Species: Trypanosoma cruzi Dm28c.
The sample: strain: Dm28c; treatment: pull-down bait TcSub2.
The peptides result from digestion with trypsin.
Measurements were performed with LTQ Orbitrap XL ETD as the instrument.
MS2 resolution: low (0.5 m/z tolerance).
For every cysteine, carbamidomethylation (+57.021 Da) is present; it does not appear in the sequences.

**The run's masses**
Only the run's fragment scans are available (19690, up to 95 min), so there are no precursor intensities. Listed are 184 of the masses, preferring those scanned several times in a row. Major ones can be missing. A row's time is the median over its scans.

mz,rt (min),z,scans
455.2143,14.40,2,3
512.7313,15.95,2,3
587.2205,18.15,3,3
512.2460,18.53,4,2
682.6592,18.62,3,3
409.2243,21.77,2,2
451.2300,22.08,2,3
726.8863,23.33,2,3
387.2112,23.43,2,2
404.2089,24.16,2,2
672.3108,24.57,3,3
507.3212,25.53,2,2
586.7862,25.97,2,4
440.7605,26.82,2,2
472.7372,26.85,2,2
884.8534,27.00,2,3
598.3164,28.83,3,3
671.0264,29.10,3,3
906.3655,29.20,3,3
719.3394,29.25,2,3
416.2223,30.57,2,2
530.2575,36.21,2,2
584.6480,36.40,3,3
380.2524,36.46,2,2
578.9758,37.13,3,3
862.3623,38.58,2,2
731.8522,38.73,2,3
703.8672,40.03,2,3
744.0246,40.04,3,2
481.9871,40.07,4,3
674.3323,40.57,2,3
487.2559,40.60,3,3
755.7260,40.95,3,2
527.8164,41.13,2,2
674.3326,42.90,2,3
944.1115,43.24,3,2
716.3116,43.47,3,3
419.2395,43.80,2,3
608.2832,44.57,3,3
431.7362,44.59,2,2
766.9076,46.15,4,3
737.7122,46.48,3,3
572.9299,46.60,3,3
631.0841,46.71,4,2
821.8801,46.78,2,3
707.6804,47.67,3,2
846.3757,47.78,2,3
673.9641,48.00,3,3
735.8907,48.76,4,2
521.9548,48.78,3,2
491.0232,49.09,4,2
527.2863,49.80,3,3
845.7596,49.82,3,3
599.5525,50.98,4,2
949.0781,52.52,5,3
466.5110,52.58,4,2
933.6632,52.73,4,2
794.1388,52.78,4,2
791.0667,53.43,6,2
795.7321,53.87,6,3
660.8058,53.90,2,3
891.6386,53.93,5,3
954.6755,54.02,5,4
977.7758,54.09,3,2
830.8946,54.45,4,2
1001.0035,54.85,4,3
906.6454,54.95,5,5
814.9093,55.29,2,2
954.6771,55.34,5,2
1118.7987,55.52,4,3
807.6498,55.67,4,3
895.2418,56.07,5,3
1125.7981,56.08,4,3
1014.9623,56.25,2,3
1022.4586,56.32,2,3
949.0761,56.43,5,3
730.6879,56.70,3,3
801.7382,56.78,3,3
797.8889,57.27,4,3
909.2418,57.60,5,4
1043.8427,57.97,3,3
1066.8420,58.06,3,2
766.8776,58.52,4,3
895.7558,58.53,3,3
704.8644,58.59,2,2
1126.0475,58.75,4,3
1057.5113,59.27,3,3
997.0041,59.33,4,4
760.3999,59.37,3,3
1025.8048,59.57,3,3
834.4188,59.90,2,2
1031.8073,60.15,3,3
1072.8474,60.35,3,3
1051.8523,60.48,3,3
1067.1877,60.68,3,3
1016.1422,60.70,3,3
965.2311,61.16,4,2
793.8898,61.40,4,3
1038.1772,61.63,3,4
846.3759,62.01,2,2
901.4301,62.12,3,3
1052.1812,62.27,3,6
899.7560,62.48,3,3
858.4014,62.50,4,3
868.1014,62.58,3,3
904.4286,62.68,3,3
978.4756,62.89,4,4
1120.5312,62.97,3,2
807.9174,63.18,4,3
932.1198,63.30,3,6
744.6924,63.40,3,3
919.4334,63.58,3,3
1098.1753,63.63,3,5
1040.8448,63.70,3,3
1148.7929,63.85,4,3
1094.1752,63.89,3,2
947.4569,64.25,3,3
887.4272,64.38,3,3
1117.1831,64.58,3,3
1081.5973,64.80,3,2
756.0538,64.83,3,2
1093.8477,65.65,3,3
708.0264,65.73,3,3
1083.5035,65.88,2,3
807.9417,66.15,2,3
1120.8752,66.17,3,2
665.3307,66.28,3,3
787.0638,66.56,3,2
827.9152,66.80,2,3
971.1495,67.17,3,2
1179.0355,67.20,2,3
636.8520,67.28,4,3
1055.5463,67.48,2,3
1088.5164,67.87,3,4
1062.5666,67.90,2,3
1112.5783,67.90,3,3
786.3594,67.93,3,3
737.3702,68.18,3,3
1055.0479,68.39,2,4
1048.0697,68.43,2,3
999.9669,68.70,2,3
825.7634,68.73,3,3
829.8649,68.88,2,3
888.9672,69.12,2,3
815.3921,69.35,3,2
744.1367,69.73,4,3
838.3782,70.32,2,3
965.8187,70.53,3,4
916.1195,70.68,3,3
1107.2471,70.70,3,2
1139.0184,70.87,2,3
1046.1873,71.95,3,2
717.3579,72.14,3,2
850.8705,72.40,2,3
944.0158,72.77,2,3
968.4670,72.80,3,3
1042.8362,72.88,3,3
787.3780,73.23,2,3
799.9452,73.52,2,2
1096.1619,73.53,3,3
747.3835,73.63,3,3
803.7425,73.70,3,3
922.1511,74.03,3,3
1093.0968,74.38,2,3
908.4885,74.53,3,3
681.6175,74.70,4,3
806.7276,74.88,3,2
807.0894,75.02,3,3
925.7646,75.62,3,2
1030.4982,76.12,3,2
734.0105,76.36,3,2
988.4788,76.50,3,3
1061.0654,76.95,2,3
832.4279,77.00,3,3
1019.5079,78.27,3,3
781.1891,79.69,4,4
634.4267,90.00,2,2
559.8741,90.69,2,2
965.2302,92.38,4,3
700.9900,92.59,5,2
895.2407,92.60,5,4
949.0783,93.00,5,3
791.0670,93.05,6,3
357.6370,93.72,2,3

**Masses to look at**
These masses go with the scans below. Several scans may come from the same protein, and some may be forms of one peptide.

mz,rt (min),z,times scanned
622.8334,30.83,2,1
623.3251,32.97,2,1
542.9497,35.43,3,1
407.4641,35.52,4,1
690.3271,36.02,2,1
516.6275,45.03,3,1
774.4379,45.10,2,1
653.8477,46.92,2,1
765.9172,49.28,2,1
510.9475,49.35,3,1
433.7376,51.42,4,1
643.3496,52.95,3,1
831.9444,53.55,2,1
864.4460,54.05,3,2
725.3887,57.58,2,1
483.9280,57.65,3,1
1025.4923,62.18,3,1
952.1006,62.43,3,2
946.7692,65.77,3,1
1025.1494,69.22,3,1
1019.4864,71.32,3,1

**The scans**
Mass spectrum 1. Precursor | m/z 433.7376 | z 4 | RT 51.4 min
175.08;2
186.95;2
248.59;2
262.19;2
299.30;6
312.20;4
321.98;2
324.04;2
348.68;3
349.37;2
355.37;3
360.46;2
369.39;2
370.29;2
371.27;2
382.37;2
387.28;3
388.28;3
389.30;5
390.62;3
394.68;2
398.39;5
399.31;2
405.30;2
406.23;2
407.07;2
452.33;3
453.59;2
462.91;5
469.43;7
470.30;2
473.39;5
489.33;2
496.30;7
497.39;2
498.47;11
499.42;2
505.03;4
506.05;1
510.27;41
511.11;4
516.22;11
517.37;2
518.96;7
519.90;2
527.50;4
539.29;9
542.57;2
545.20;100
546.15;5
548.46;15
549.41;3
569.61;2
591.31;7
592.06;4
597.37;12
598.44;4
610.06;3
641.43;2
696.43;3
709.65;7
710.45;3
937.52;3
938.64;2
Peak annotations: 545.20: y(14)+++ | 597.37: y(5)+ | 498.47: y(9)++ | 516.22: y(13)+++ | 539.29: y(14)-H2O+++ | 496.30: y(4)+ | 591.31: y(10)++ | 709.65: y(12)++ | 469.43: b(8)++ | 518.96: b(9)++ | 398.39: y(7)++ | 462.91: y(8)++ | 598.44: y(5)+ isotope | 312.20: y(2)+ | 452.33: b(4)+ | 696.43: y(6)+ | 937.52: b(8)+ | 938.64: b(8)+ isotope | 497.39: y(4)+ isotope
Assignment: VSQHVWAEVVTALHR, 0.99

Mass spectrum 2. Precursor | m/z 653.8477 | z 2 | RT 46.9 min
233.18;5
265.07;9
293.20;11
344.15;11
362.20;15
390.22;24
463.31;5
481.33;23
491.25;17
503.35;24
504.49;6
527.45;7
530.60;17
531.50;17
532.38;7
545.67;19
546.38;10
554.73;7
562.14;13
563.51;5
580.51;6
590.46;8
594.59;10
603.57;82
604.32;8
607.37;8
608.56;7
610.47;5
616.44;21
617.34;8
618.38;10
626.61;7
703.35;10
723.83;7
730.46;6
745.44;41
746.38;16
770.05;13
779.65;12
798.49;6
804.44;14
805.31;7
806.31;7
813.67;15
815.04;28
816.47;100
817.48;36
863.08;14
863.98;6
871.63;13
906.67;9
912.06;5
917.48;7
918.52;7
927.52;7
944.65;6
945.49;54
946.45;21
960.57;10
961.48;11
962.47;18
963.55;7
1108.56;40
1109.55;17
Peak annotations: 816.47: y(8)+ | 603.57: y(11)++ | 945.49: y(9)+ | 745.44: y(7)+ | 1108.56: y(10)+ | 817.48: y(8)+ isotope | 503.35: y(5)+ | 390.22: y(4)+ | 616.44: y(6)+ | 946.45: y(9)+ isotope | 1109.55: y(10)+ isotope | 491.25: b(4)+ | 746.38: y(7)+ isotope | 362.20: b(3)+ | 804.44: b(7)+ | 562.14: b(5)+ | 344.15: b(3)-H2O+ | 617.34: y(6)+ isotope | 554.73: y(10)++ | 805.31: b(7)+ isotope | 917.48: b(8)+ | 927.52: y(9)-H2O+ | 798.49: y(8)-H2O+ | 504.49: y(5)+ isotope | 463.31: a(4)+
Assignment: TPYEAELIATAK, 0.99

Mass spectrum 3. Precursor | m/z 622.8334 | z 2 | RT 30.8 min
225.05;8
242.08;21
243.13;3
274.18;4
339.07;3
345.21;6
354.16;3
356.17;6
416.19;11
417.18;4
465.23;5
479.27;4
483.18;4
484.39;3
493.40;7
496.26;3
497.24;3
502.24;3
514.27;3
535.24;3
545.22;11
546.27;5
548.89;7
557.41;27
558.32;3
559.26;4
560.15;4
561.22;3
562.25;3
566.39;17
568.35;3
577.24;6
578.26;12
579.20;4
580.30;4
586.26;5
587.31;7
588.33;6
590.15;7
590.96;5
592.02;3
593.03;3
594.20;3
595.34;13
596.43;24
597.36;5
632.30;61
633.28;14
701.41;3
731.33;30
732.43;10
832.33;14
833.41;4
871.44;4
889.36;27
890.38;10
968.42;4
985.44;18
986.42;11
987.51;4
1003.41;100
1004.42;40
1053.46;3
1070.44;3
Peak annotations: 1003.41: y(10)+ | 632.30: y(6)+ | 1004.42: y(10)+ isotope | 731.33: y(7)+ | 557.41: y(11)-H2O++ | 889.36: y(9)+ | 242.08: b(2)+ | 985.44: y(10)-H2O+ | 566.39: y(11)++ | 832.33: y(8)+ | 633.28: y(6)+ isotope | 595.34: b(6)-H2O+ | 545.22: y(5)+ | 416.19: y(4)+ | 732.43: y(7)+ isotope | 890.38: y(9)+ isotope | 225.05: b(2)-NH3+ | 356.17: b(3)+ | 345.21: y(3)+ | 546.27: y(5)+ isotope | 871.44: y(9)-H2O+ | 833.41: y(8)+ isotope | 274.18: y(2)+ | 417.18: y(4)+ isotope | 496.26: b(5)-H2O+ | 1070.44: b(11)+ | 339.07: b(3)-NH3+ | 1053.46: b(11)-NH3+ | 502.24: y(10)++ | 514.27: b(5)+
Assignment: IQNGTVSEAAVR, 0.99

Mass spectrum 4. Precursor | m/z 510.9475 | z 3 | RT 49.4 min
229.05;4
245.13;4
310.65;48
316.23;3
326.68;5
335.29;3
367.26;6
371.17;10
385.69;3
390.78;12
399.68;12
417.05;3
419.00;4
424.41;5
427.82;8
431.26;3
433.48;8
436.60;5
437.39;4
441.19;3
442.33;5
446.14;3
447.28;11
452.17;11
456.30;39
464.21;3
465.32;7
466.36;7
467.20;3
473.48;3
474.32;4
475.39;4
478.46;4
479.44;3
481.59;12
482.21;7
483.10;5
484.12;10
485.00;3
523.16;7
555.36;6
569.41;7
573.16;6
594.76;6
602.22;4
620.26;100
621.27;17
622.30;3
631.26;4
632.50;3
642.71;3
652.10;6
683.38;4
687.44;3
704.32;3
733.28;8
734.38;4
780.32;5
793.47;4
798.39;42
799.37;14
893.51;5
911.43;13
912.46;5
Peak annotations: 620.26: y(5)+ | 310.65: y(5)++ | 798.39: b(7)+ | 456.30: b(8)++ | 621.27: y(5)+ isotope | 799.37: b(7)+ isotope | 911.43: b(8)+ | 390.78: b(7)-H2O++ | 399.68: b(7)++ | 481.59: y(8)++ | 452.17: y(3)+ | 447.28: b(8)-H2O++ | 733.28: y(6)+ | 523.16: y(4)+ | 569.41: b(5)+ | 367.26: y(6)++ | 912.46: b(8)+ isotope | 893.51: b(8)-H2O+ | 229.05: b(2)+ | 734.38: y(6)+ isotope | 441.19: b(4)+ | 431.26: y(7)++
Assignment: VEVLQTQLPAYNR, 0.99

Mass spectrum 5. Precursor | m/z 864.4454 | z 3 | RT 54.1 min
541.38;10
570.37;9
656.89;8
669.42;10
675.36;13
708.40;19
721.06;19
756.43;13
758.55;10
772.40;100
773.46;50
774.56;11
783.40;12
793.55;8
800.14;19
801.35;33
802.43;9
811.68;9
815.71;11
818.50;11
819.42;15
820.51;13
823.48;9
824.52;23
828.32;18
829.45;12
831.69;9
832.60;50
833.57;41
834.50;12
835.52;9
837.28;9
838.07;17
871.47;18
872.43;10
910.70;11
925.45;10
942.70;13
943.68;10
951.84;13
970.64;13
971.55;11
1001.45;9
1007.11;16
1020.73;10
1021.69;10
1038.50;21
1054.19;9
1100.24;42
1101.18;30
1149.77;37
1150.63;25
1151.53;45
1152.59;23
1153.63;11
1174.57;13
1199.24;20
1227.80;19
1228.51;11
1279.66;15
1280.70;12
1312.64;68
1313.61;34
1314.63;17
Peak annotations: 772.40: y(8)+ | 1312.64: y(13)+ | 773.46: y(8)+ isotope | 1151.53: b(10)+ | 1100.24: y(20)++ | 1149.77: y(21)++ | 1313.61: y(13)+ isotope | 1152.59: b(10)+ isotope | 1038.50: b(9)+ | 1199.24: y(22)++ | 1227.80: y(23)++ | 708.40: b(6)+ | 721.06: y(14)++ | 871.47: y(9)+ | 1007.11: y(19)++ | 1279.66: b(11)+ | 942.70: y(18)++ | 675.36: y(7)+ | 970.64: y(10)+ | 1280.70: b(11)+ isotope | 910.70: b(16)++ | 872.43: y(9)+ isotope | 925.45: b(8)+ | 811.68: b(14)++ | 656.89: y(13)++
Assignment: HGVVWEGCLLKPNMVVPGAESGVR, 0.99

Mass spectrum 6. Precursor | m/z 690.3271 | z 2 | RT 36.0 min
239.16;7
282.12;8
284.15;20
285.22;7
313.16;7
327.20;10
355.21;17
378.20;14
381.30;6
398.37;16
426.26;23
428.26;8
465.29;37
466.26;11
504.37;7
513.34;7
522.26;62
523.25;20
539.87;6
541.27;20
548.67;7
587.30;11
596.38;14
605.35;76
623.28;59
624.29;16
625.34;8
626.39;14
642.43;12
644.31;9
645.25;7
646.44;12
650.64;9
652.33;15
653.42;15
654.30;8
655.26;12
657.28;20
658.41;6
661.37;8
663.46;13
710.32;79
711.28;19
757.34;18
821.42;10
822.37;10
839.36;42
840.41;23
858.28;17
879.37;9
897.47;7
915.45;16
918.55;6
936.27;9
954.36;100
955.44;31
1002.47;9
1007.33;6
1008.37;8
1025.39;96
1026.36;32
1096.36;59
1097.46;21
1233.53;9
Peak annotations: 954.36: y(9)+ | 1025.39: y(10)+ | 710.32: y(7)+ | 605.35: y(12)++ | 522.26: y(5)+ | 1096.36: y(11)+ | 623.28: y(6)+ | 839.36: y(8)+ | 465.29: y(4)+ | 1026.36: y(10)+ isotope | 955.44: y(9)+ isotope | 426.26: b(5)+ | 1097.46: y(11)+ isotope | 541.27: b(6)+ | 284.15: b(3)+ | 711.28: y(7)+ isotope | 757.34: b(8)+ | 858.28: b(9)+ | 355.21: b(4)+ | 915.45: b(10)+ | 624.29: y(6)+ isotope | 652.33: b(7)-H2O+ | 378.20: y(3)+ | 596.38: y(12)-H2O++ | 466.26: y(4)+ isotope | 327.20: a(4)+ | 1233.53: b(13)+ | 1002.47: b(11)+ | 1008.37: y(10)-NH3+ | 548.67: y(11)++ | 897.47: b(10)-H2O+ | 1007.33: y(10)-H2O+ | 539.87: y(11)-H2O++
Assignment: GLLAADESTGSCAK, 0.99

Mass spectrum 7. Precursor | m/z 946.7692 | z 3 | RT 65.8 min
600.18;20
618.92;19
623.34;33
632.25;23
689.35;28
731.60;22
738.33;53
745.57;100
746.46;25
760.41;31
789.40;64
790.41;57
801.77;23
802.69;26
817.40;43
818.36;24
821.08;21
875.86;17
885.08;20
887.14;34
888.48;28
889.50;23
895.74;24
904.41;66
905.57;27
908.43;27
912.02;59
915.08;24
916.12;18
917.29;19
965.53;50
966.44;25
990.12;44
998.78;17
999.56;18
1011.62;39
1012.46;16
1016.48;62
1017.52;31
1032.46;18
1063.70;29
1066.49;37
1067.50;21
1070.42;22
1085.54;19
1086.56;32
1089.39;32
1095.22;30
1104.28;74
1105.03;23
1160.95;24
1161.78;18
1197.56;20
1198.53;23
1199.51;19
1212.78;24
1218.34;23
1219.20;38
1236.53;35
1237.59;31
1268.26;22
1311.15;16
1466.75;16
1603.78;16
Peak annotations: 1104.28: y(21)++ | 738.33: y(6)+ | 965.53: y(9)+ | 1066.49: y(10)+ | 887.14: b(17)++ | 623.34: y(5)+ | 908.43: y(8)+ | 966.44: y(9)+ isotope | 1160.95: y(22)++ | 1198.53: b(12)+ | 632.25: b(6)+ | 1070.42: b(10)+ | 1268.26: b(25)++ | 1067.50: y(10)+ isotope | 821.08: y(15)++ | 1197.56: y(11)+ | 885.08: y(17)++ | 1199.51: b(12)+ isotope | 998.78: y(19)++
Assignment: TDMGLNPLVEGAEGEQMTGGLDGYVER, 0.90

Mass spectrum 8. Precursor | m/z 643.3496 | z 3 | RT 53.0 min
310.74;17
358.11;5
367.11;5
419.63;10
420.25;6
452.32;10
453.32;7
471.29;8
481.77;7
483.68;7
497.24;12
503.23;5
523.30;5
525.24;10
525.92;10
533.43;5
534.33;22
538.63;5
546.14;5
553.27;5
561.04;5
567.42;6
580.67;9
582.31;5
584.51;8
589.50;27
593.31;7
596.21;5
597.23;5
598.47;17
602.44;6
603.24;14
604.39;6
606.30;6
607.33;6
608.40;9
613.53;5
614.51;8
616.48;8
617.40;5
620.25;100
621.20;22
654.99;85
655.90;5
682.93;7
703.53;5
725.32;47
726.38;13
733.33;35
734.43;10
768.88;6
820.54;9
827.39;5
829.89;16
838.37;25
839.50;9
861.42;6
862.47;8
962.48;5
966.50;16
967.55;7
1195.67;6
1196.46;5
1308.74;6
Relative to scan 4, the neutral mass is about 397.21 Da heavier. The peaks in common include scan 4's y(3)+, y(4)+, y(5)+, y(5)++, y(6)+, y(6)++ and y(8)++. Shifted by that mass, divided by the ion's charge: scan 4's b(4)+ to 838.37 (b(7)+ here), b(5)+ to 966.50 (b(8)+ here), b(7)+ to 1195.67 (b(10)+ here), b(7)++ to 598.47 (b(10)++ here), b(8)+ to 1308.74 (b(11)+ here).
Peak annotations: 620.25: y(5)+ | 654.99: b(11)++ | 725.32: b(6)+ | 733.33: y(6)+ | 589.50: b(10)-H2O++ | 838.37: b(7)+ | 534.33: b(9)++ | 621.20: y(5)+ isotope | 598.47: b(10)++ | 310.74: y(5)++ | 966.50: b(8)+ | 603.24: y(5)-NH3+ | 726.38: b(6)+ isotope | 497.24: b(4)+ | 419.63: b(7)++ | 734.43: y(6)+ isotope | 525.24: b(9)-H2O++ | 452.32: y(3)+ | 839.50: b(7)+ isotope | 820.54: b(14)++ | 481.77: y(8)++ | 593.31: y(10)-H2O++ | 483.68: b(8)++ | 967.55: b(8)+ isotope | 604.39: y(5)-NH3+ isotope | 602.44: y(10)++ | 1308.74: b(11)+ | 861.42: y(7)+ | 1195.67: b(10)+ | 703.53: b(12)++ | 962.48: y(8)+ | 367.11: y(6)++ | 523.30: y(4)+
Assignment: [Acetyl]-AQRVEVLQTQLPAYNR, 0.99

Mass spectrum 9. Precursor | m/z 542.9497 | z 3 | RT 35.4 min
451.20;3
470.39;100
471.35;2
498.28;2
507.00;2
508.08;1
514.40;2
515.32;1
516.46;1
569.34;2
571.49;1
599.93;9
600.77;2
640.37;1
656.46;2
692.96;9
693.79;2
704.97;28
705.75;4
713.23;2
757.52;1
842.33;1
Peak annotations: 470.39: y(12)+++ | 704.97: y(12)++ | 599.93: y(10)++ | 656.46: y(11)++
Assignment: FAPLGLSNTEEHRR, 0.90

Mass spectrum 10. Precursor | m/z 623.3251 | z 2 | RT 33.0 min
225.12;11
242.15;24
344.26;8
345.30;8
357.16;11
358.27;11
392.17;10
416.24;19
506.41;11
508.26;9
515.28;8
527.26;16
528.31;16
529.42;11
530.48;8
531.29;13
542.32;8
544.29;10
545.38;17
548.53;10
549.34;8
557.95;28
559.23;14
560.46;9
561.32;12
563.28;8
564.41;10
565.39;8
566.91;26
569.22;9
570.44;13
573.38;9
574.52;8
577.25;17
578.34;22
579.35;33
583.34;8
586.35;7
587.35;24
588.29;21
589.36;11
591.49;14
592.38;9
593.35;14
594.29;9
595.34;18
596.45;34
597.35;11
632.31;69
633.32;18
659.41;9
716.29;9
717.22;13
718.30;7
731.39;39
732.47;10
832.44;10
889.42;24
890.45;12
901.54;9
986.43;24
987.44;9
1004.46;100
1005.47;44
Relative to scan 3, the neutral mass is about 0.98 Da heavier. The peaks in common include that scan's b(2)+, y(4)+, y(5)+, y(6)+, y(7)+, y(8)+ and y(9)+.
Peak annotations: 1004.46: y(10)+ | 632.31: y(6)+ | 1005.47: y(10)+ isotope | 731.39: y(7)+ | 566.91: y(11)++ | 889.42: y(9)+ | 986.43: y(10)-H2O+ | 242.15: b(2)+ | 416.24: y(4)+ | 633.32: y(6)+ isotope | 545.38: y(5)+ | 527.26: y(5)-H2O+ | 890.45: y(9)+ isotope | 225.12: b(2)-NH3+ | 357.16: b(3)+ | 732.47: y(7)+ isotope | 832.44: y(8)+ | 901.54: b(9)+ | 515.28: b(5)+ | 586.35: a(6)+
Assignment: IQN[Deamidated]GTVSEAAVR, 0.99

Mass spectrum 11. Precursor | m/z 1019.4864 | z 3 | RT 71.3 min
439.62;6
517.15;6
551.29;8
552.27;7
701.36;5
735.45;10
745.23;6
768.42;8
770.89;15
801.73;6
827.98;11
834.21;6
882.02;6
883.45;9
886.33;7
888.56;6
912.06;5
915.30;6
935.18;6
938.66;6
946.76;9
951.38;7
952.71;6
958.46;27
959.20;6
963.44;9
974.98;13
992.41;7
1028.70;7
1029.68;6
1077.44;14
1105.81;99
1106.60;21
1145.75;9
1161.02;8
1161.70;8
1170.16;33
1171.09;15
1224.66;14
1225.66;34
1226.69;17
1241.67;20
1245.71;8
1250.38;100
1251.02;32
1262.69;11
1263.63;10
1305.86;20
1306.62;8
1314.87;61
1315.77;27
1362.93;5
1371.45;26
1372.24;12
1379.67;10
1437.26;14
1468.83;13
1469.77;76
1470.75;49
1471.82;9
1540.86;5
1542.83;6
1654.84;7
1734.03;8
Peak annotations: 1250.38: y(21)++ | 1105.81: y(19)++ | 1314.87: y(22)++ | 1170.16: y(20)++ | 958.46: y(24)+++ | 1371.45: y(23)++ | 1305.86: y(22)-H2O++ | 1077.44: y(18)++ | 963.44: b(17)++ | 1145.75: b(20)++ | 946.76: y(16)++ | 883.45: y(15)++ | 1161.02: y(20)-H2O++ | 1245.71: y(10)+ | 886.33: b(8)-H2O+ | 745.23: y(13)++ | 801.73: y(14)++
Assignment: ALMLECEGMEQYISGVILHDETVYQK, 0.99

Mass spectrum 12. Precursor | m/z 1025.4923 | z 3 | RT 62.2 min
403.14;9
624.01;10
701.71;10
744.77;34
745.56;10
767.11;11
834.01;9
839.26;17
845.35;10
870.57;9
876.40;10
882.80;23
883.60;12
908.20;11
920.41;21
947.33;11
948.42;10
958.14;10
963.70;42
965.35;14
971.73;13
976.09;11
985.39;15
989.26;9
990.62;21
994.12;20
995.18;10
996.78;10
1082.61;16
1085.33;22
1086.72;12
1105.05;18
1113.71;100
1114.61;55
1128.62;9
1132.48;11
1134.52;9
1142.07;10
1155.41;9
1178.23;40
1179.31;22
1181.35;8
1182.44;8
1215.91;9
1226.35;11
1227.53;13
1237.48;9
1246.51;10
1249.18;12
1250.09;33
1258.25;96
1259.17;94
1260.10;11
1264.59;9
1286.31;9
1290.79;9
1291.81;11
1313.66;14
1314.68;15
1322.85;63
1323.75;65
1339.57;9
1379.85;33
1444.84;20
Peak annotations: 1113.71: y(19)++ | 1258.25: y(21)++ | 1322.85: y(22)++ | 963.70: y(24)+++ | 1178.23: y(20)++ | 744.77: y(13)++ | 1085.33: y(18)++ | 1444.84: y(24)++ | 839.26: y(21)+++ | 1132.48: y(9)+ | 947.33: y(16)++
Assignment: ALMLECEGM[Oxidation]EQYISGVILHDETVYQK picked at isotope +2, 0.65; or ALM[Oxidation]LECEGMEQYISGVILHDETVYQK picked at isotope +2, 0.10
Localization is not certain.

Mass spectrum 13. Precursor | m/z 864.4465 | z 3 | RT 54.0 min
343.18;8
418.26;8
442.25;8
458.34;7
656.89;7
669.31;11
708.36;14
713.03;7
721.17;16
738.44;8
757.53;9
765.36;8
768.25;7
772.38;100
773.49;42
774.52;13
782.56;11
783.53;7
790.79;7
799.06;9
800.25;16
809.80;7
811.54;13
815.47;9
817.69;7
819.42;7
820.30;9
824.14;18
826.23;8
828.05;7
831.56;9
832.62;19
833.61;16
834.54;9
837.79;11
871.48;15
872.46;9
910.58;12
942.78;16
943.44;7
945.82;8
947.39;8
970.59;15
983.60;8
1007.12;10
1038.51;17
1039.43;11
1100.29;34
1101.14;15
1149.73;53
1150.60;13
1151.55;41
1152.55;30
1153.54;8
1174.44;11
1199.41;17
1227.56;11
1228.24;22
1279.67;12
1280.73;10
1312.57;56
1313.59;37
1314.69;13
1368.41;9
The same precursor as scan 5 and at about the same time. The peaks in common include scan 5's y(13)++, y(14)++, y(18)++, y(19)++, y(20)++, y(21)++, y(22)++ and y(23)++.
Peak annotations: 772.38: y(8)+ | 1312.57: y(13)+ | 1149.73: y(21)++ | 773.49: y(8)+ isotope | 1151.55: b(10)+ | 1313.59: y(13)+ isotope | 1100.29: y(20)++ | 1152.55: b(10)+ isotope | 1199.41: y(22)++ | 1038.51: b(9)+ | 721.17: y(14)++ | 942.78: y(18)++ | 970.59: y(10)+ | 871.48: y(9)+ | 708.36: b(6)+ | 811.54: b(14)++ | 910.58: b(16)++ | 1279.67: b(11)+ | 1039.43: b(9)+ isotope | 1227.56: y(23)++ | 1007.12: y(19)++ | 1280.73: b(11)+ isotope | 872.46: y(9)+ isotope | 765.36: b(7)+ | 418.26: y(4)+ | 656.89: y(13)++
Assignment: HGVVWEGCLLKPNMVVPGAESGVR, 0.99

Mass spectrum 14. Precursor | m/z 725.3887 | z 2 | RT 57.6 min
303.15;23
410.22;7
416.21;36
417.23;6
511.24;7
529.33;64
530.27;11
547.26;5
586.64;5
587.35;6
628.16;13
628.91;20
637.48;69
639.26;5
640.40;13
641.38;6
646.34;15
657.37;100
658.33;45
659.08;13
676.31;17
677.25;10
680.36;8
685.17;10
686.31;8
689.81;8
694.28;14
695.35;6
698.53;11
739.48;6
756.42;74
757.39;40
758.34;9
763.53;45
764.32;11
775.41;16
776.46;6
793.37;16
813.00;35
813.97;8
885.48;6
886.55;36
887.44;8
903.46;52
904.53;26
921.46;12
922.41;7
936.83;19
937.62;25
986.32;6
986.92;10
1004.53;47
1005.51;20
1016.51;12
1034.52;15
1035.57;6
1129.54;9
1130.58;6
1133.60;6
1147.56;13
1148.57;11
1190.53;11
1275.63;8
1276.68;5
Peak annotations: 657.37: y(5)+ | 756.42: y(6)+ | 637.48: y(11)-H2O++ | 529.33: y(4)+ | 903.46: y(7)+ | 1004.53: y(8)+ | 658.33: y(5)+ isotope | 757.39: y(6)+ isotope | 416.21: y(3)+ | 904.53: y(7)+ isotope | 303.15: y(2)+ | 1005.51: y(8)+ isotope | 676.31: b(7)-H2O+ | 775.41: b(8)-H2O+ | 793.37: b(8)+ | 1034.52: b(10)+ | 646.34: y(11)++ | 694.28: b(7)+ | 640.40: y(5)-NH3+ | 1147.56: b(11)+ | 921.46: b(9)+ | 1016.51: b(10)-H2O+ | 1148.57: b(11)+ isotope | 530.27: y(4)+ isotope | 1190.53: y(10)+ | 677.25: b(7)-H2O+ isotope | 1129.54: b(11)-H2O+ | 689.81: y(12)++ | 1275.63: b(12)+ | 511.24: y(4)-H2O+ | 922.41: b(9)+ isotope | 695.35: b(7)+ isotope | 417.23: y(3)+ isotope | 776.46: b(8)-H2O+ isotope | 1133.60: y(9)+ | 739.48: y(6)-NH3+ | 641.38: y(5)-NH3+ isotope | 885.48: y(7)-H2O+ | 1035.57: b(10)+ isotope | 1276.68: b(12)+ isotope | 547.26: b(6)+
Assignment: ASTGETFVQLLQR, 0.99

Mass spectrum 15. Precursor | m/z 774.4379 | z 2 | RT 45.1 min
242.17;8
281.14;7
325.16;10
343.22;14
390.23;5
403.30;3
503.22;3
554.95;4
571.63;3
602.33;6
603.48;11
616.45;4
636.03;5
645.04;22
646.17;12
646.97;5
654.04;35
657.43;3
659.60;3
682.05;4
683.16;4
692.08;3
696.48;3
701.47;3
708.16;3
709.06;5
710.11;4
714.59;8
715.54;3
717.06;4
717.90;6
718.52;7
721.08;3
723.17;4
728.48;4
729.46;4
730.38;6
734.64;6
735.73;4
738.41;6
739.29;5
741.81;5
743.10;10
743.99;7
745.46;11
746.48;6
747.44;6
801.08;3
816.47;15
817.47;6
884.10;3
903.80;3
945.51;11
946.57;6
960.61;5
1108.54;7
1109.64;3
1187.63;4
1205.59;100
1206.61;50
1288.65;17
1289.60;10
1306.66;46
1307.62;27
Compared with scan 2, this peptide measures about 241.18 Da heavier. Shared peaks include that scan's y(4)+, y(5)+, y(6)+, y(7)+, y(8)+, y(9)+, y(10)+ and y(10)++.
Peak annotations: 1205.59: y(11)+ | 1206.61: y(11)+ isotope | 1306.66: y(12)+ | 654.04: y(12)++ | 1307.62: y(12)+ isotope | 645.04: y(12)-H2O++ | 1288.65: y(12)-H2O+ | 816.47: y(8)+ | 343.22: b(3)+ | 745.46: y(7)+ | 603.48: b(5)+ or y(11)++ | 945.51: y(9)+ | 325.16: b(3)-H2O+ | 242.17: b(2)+ | 1108.54: y(10)+ | 946.57: y(9)+ isotope | 817.47: y(8)+ isotope | 746.48: y(7)+ isotope | 717.90: y(13)++ | 390.23: y(4)+ | 554.95: y(10)++ | 616.45: y(6)+ | 728.48: y(7)-NH3+ | 1187.63: y(11)-H2O+ | 1109.64: y(10)+ isotope | 503.22: y(5)+
Assignment: LKTPYEAELIATAK, 0.99

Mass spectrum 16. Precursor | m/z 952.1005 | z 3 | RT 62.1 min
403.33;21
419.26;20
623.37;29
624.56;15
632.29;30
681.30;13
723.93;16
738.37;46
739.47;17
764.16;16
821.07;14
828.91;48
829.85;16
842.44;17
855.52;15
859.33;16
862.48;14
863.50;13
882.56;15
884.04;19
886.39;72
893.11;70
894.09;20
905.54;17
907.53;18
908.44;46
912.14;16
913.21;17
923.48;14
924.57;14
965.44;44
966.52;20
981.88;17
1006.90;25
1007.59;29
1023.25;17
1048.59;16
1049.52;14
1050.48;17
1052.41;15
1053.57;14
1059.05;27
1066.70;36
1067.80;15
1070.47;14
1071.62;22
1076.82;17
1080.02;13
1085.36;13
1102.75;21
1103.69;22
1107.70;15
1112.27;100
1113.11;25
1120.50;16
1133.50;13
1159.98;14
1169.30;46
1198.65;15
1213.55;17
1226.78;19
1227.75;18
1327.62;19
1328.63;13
Against scan 7, the neutral mass is about 15.99 Da heavier. The peaks in common include that scan's b(6)+, b(10)+, b(12)+, y(5)+, y(6)+, y(8)+, y(9)+ and y(10)+. Moved by the same mass, divided by the ion's charge: scan 7's y(11)+ to 1213.55, y(15)++ to 828.91, y(17)++ to 893.11, y(19)++ to 1006.90, y(21)++ to 1112.27.
Peak annotations: 1112.27: y(21)++ | 893.11: y(17)++ | 828.91: y(15)++ | 908.44: y(8)+ | 738.37: y(6)+ | 1169.30: y(22)++ | 965.44: y(9)+ | 1066.70: y(10)+ | 632.29: b(6)+ | 623.37: y(5)+ | 1059.05: b(21)++ | 1006.90: y(19)++ | 403.33: y(3)+ | 966.52: y(9)+ isotope | 1226.78: b(24)++ | 1327.62: b(13)+ | 1213.55: y(11)+ | 842.44: b(8)+ | 739.47: y(6)+ isotope | 1198.65: b(12)+ | 1107.70: b(22)-H2O++ | 1067.80: y(10)+ isotope | 624.56: y(5)+ isotope | 923.48: b(9)-H2O+ | 1070.47: b(10)+ | 1328.63: b(13)+ isotope
Assignment: TDMGLNPLVEGAEGEQM[Oxidation]TGGLDGYVER, 0.99

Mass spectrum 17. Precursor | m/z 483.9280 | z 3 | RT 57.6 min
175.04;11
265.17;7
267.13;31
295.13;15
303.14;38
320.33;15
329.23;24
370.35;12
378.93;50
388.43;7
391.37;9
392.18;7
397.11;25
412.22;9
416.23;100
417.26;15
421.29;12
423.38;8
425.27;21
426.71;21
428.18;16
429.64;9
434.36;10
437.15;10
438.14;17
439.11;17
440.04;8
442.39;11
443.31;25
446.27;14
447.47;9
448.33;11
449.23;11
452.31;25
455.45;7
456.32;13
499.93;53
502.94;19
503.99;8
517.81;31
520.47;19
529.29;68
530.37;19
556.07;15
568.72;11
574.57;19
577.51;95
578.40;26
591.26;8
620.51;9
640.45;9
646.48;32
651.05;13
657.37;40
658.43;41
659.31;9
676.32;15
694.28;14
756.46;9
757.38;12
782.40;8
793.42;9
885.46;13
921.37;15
The same neutral mass as scan 14, at another charge and at about the same time. The peaks in common include scan 14's b(8)+, b(9)+, y(2)+, y(3)+, y(4)+, y(5)+, y(6)+ and y(11)++.
Peak annotations: 416.23: y(3)+ | 529.29: y(4)+ | 378.93: y(6)++ | 657.37: y(5)+ | 303.14: y(2)+ | 646.48: y(11)++ | 517.81: b(10)++ | 452.31: y(7)++ or b(9)-H2O++ | 397.11: b(8)++ | 530.37: y(4)+ isotope | 574.57: b(11)++ | 502.94: y(8)++ | 428.18: b(5)-H2O+ | 417.26: y(3)+ isotope | 921.37: b(9)+ | 694.28: b(7)+ | 446.27: b(5)+ | 175.04: y(1)+ | 756.46: y(6)+ | 793.42: b(8)+ | 388.43: b(8)-H2O++
Assignment: ASTGETFVQLLQR, 0.99

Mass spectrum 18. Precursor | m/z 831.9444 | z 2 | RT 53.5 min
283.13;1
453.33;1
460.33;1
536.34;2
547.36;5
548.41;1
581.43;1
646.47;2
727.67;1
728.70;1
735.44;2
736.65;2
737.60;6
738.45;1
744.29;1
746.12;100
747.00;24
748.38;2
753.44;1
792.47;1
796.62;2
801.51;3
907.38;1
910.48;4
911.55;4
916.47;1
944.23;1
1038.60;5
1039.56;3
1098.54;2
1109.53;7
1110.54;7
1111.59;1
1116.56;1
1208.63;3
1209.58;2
Peak annotations: 746.12: y(14)++ | 1109.53: y(10)+ | 547.36: y(5)+ | 1038.60: y(9)+ | 910.48: y(8)+ | 1208.63: y(11)+ | 1039.56: y(9)+ isotope | 1209.58: y(11)+ isotope | 536.34: b(6)-H2O+ | 1098.54: b(11)-H2O+ | 548.41: y(5)+ isotope | 460.33: y(4)+ | 916.47: b(9)+ | 753.44: b(8)+ | 1116.56: b(11)+
Assignment: ATPGQVAQYTVSTLAR, 0.99

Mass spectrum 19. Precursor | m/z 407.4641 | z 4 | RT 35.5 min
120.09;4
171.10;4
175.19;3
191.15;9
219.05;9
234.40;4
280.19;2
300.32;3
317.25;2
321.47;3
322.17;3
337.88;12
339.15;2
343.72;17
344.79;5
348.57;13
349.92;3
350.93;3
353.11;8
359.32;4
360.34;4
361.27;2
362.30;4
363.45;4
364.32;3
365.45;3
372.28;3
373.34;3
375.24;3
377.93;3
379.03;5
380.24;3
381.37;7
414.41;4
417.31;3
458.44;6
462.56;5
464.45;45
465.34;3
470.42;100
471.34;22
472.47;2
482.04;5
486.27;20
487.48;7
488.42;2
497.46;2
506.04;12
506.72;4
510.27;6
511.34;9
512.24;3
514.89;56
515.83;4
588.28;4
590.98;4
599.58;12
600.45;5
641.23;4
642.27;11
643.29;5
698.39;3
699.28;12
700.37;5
Peak annotations: 470.42: y(12)+++ | 514.89: y(8)++ | 464.45: y(12)-H2O+++ | 486.27: b(5)+ | 343.72: b(7)++ or y(8)+++ | 599.58: b(6)+ or y(10)++ | 219.05: b(2)+ | 191.15: a(2)+ | 175.19: y(1)+
Assignment: FAPLGLSNTEEHRR, 0.99

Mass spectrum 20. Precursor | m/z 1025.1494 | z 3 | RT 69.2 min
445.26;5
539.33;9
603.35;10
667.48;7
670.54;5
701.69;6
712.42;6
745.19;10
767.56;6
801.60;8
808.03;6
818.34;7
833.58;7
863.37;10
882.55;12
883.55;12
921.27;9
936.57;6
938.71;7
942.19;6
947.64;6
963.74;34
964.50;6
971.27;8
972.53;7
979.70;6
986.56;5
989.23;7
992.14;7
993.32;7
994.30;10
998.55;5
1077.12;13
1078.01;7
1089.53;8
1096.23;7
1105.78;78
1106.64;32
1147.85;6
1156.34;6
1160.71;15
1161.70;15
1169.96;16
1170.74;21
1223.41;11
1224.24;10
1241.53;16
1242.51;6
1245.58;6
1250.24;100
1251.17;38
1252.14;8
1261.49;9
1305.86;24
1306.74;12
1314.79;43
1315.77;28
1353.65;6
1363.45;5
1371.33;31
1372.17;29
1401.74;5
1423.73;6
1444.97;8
Peak annotations: 1250.24: y(21)++ | 1105.78: y(19)++ | 1314.79: y(22)++ | 963.74: y(24)+++ | 1371.33: y(23)++ | 1305.86: y(22)-H2O++ | 1169.96: y(20)++ | 1241.53: y(21)-NH3++ or y(21)-H2O++ | 1077.12: y(18)++ | 882.55: y(7)+ | 863.37: b(7)+ | 745.19: y(13)++ | 1444.97: y(24)++ | 801.60: y(14)++ | 1096.23: b(19)++ | 1245.58: y(10)+ | 767.56: y(6)+ | 1401.74: y(12)+ | 445.26: b(4)+
Assignment: ALM[Oxidation]LECEGMEQYISGVILHDETVYQK picked at isotope +1, 0.98

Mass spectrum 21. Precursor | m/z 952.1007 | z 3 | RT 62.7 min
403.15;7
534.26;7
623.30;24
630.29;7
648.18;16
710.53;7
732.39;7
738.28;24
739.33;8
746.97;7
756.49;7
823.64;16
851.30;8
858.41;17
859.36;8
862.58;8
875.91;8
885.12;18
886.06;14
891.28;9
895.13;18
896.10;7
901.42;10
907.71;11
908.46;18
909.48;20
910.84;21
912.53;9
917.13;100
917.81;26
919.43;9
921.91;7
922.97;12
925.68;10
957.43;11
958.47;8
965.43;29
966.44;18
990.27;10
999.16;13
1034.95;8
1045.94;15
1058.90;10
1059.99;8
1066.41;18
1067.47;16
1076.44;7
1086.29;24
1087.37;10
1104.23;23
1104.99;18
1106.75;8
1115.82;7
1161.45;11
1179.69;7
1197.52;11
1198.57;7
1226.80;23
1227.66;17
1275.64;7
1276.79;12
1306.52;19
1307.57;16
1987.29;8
The same precursor as scan 16. A modification may sit on another residue here, which would move the fragments between the two sites. Recurring here: that scan's b(21)++, b(24)++, y(3)+, y(5)+, y(6)+, y(8)+, y(9)+ and y(10)+.
Peak annotations: 965.43: y(9)+ | 738.28: y(6)+ | 623.30: y(5)+ | 1104.23: y(21)++ | 1226.80: b(24)++ | 895.13: b(17)++ | 966.44: y(9)+ isotope | 1066.41: y(10)+ | 885.12: y(17)++ | 908.46: y(8)+ | 858.41: b(8)+ | 648.18: b(6)+ | 1067.47: y(10)+ isotope | 999.16: y(19)++ | 1197.52: y(11)+ | 1161.45: y(22)++ | 957.43: b(9)+ | 1058.90: b(21)++ | 891.28: y(8)-NH3+ | 859.36: b(8)+ isotope | 875.91: y(17)-H2O++ | 851.30: y(7)+ | 739.33: y(6)+ isotope | 630.29: b(6)-H2O+ | 534.26: b(5)+ | 403.15: y(3)+ | 1198.57: y(11)+ isotope
Assignment: TDM[Oxidation]GLNPLVEGAEGEQMTGGLDGYVER, 0.99

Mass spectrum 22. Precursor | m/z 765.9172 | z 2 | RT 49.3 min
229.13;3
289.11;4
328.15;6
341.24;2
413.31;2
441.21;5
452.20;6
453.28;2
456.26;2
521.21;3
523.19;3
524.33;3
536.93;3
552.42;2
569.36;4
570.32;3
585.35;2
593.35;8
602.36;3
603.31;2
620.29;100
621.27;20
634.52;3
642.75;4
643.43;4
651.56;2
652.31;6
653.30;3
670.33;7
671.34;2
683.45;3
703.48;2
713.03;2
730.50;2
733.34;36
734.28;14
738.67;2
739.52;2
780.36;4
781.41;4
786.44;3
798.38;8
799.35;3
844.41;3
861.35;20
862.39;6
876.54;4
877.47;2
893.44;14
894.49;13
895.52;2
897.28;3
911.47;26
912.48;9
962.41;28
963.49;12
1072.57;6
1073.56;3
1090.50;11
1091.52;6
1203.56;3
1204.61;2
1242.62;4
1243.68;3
Same neutral mass as scan 4, at another charge and at about the same time. The peaks in common include that scan's b(4)+, b(5)+, b(7)+, b(8)+, y(3)+, y(4)+, y(5)+ and y(6)+.
Peak annotations: 620.29: y(5)+ | 733.34: y(6)+ | 962.41: y(8)+ | 911.47: b(8)+ | 621.27: y(5)+ isotope | 861.35: y(7)+ | 893.44: b(8)-H2O+ | 734.28: y(6)+ isotope | 963.49: y(8)+ isotope | 1090.50: y(9)+ | 912.48: b(8)+ isotope | 798.38: b(7)+ | 670.33: b(6)+ | 328.15: b(3)+ | 1072.57: y(9)-H2O+ | 652.31: b(6)-H2O+ | 862.39: y(7)+ isotope | 1091.52: y(9)+ isotope | 452.20: y(3)+ | 441.21: b(4)+ | 780.36: b(7)-H2O+ | 1242.62: b(11)+ | 289.11: y(2)+ | 569.36: b(5)+ | 523.19: y(4)+ | 1203.56: y(10)+ | 229.13: b(2)+ | 799.35: b(7)+ isotope | 1243.68: b(11)+ isotope | 844.41: y(7)-NH3+ | 671.34: b(6)+ isotope | 1204.61: y(10)+ isotope | 453.28: y(3)+ isotope | 413.31: a(4)+
Assignment: VEVLQTQLPAYNR, 0.99

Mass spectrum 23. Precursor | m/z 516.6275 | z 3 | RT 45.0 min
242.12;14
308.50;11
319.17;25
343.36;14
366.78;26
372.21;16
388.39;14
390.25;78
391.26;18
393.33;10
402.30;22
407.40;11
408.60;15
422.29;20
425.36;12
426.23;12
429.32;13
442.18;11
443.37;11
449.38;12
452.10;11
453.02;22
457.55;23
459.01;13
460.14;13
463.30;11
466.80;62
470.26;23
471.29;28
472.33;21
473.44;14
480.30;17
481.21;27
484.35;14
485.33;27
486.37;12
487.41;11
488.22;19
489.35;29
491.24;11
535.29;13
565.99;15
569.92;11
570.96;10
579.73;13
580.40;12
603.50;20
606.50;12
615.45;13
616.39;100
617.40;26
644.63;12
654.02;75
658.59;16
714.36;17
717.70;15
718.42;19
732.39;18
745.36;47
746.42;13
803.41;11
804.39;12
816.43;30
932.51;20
Same neutral mass as scan 15, in a different charge state and at about the same time. The peaks in common include scan 15's b(2)+, y(4)+, y(6)+, y(7)+, y(8)+ and y(12)++.
Peak annotations: 616.39: y(6)+ | 390.25: y(4)+ | 654.02: y(12)++ | 466.80: b(8)++ | 745.36: y(7)+ | 816.43: y(8)+ | 485.33: y(5)-H2O+ | 366.78: b(6)++ | 617.40: y(6)+ isotope | 319.17: y(3)+ | 402.30: b(7)++ | 932.51: b(8)+ | 603.50: y(11)++ | 422.29: b(4)-H2O+ | 732.39: b(6)+ | 391.26: y(4)+ isotope | 714.36: b(6)-H2O+ | 372.21: y(4)-H2O+ | 242.12: b(2)+ | 746.42: y(7)+ isotope | 579.73: b(10)++ | 615.45: b(11)++ | 803.41: b(7)+
Assignment: LKTPYEAELIATAK, 0.99

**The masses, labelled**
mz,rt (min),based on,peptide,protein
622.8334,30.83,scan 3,IQNGTVSEAAVR,Fructose-bisphosphate aldolase (A0A2V2VNN9)
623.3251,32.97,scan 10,IQN[Deamidated]GTVSEAAVR,Fructose-bisphosphate aldolase (A0A2V2VNN9)
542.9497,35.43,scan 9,FAPLGLSNTEEHRR,Fructose-bisphosphate aldolase (A0A2V2VNN9)
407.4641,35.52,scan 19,FAPLGLSNTEEHRR,Fructose-bisphosphate aldolase (A0A2V2VNN9)
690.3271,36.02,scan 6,GLLAADESTGSCAK,Fructose-bisphosphate aldolase (A0A2V2VNN9)
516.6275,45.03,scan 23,LKTPYEAELIATAK,Fructose-bisphosphate aldolase (A0A2V2VNN9)
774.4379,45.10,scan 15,LKTPYEAELIATAK,Fructose-bisphosphate aldolase (A0A2V2VNN9)
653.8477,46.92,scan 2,TPYEAELIATAK,Fructose-bisphosphate aldolase (A0A2V2VNN9)
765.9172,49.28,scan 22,VEVLQTQLPAYNR,Fructose-bisphosphate aldolase (A0A2V2VNN9)
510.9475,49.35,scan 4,VEVLQTQLPAYNR,Fructose-bisphosphate aldolase (A0A2V2VNN9)
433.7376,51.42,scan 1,VSQHVWAEVVTALHR,Fructose-bisphosphate aldolase (A0A2V2VNN9)
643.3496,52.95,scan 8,[Acetyl]-AQRVEVLQTQLPAYNR,Fructose-bisphosphate aldolase (A0A2V2VNN9)
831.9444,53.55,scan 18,ATPGQVAQYTVSTLAR,Fructose-bisphosphate aldolase (A0A2V2VNN9)
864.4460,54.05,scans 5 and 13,HGVVWEGCLLKPNMVVPGAESGVR,Fructose-bisphosphate aldolase (A0A2V2VNN9)
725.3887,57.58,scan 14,ASTGETFVQLLQR,Fructose-bisphosphate aldolase (A0A2V2VNN9)
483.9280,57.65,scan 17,ASTGETFVQLLQR,Fructose-bisphosphate aldolase (A0A2V2VNN9)
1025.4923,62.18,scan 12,ALMLECEGM[Oxidation]EQYISGVILHDETVYQK picked at isotope +2 (uncertain),"Fructose-bisphosphate aldolase (A0A2V2VNN9), if the peptide is right"
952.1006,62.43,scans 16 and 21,TDMGLNPLVEGAEGEQM[Oxidation]TGGLDGYVER,Fructose-bisphosphate aldolase (A0A2V2VNN9)
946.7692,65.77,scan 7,TDMGLNPLVEGAEGEQMTGGLDGYVER,Fructose-bisphosphate aldolase (A0A2V2VNN9)
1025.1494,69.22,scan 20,ALM[Oxidation]LECEGMEQYISGVILHDETVYQK picked at isotope +1,Fructose-bisphosphate aldolase (A0A2V2VNN9)
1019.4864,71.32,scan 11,ALMLECEGMEQYISGVILHDETVYQK,Fructose-bisphosphate aldolase (A0A2V2VNN9)

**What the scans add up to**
- Scans 1, 2, 3, 4, 5, 6, 7, 8, 9, 10, 11, 13, 14, 15, 16, 17, 18, 19, 20, 21, 22 and 23: 13 peptides of Fructose-bisphosphate aldolase (C4B63_13g270, A0A2V2VNN9). These scans cover residues 2-31, 39-52, 54-67, 71-109, 118-144, 164-175 and 215-269 of its 372 residues. Scan 12 may belong here too.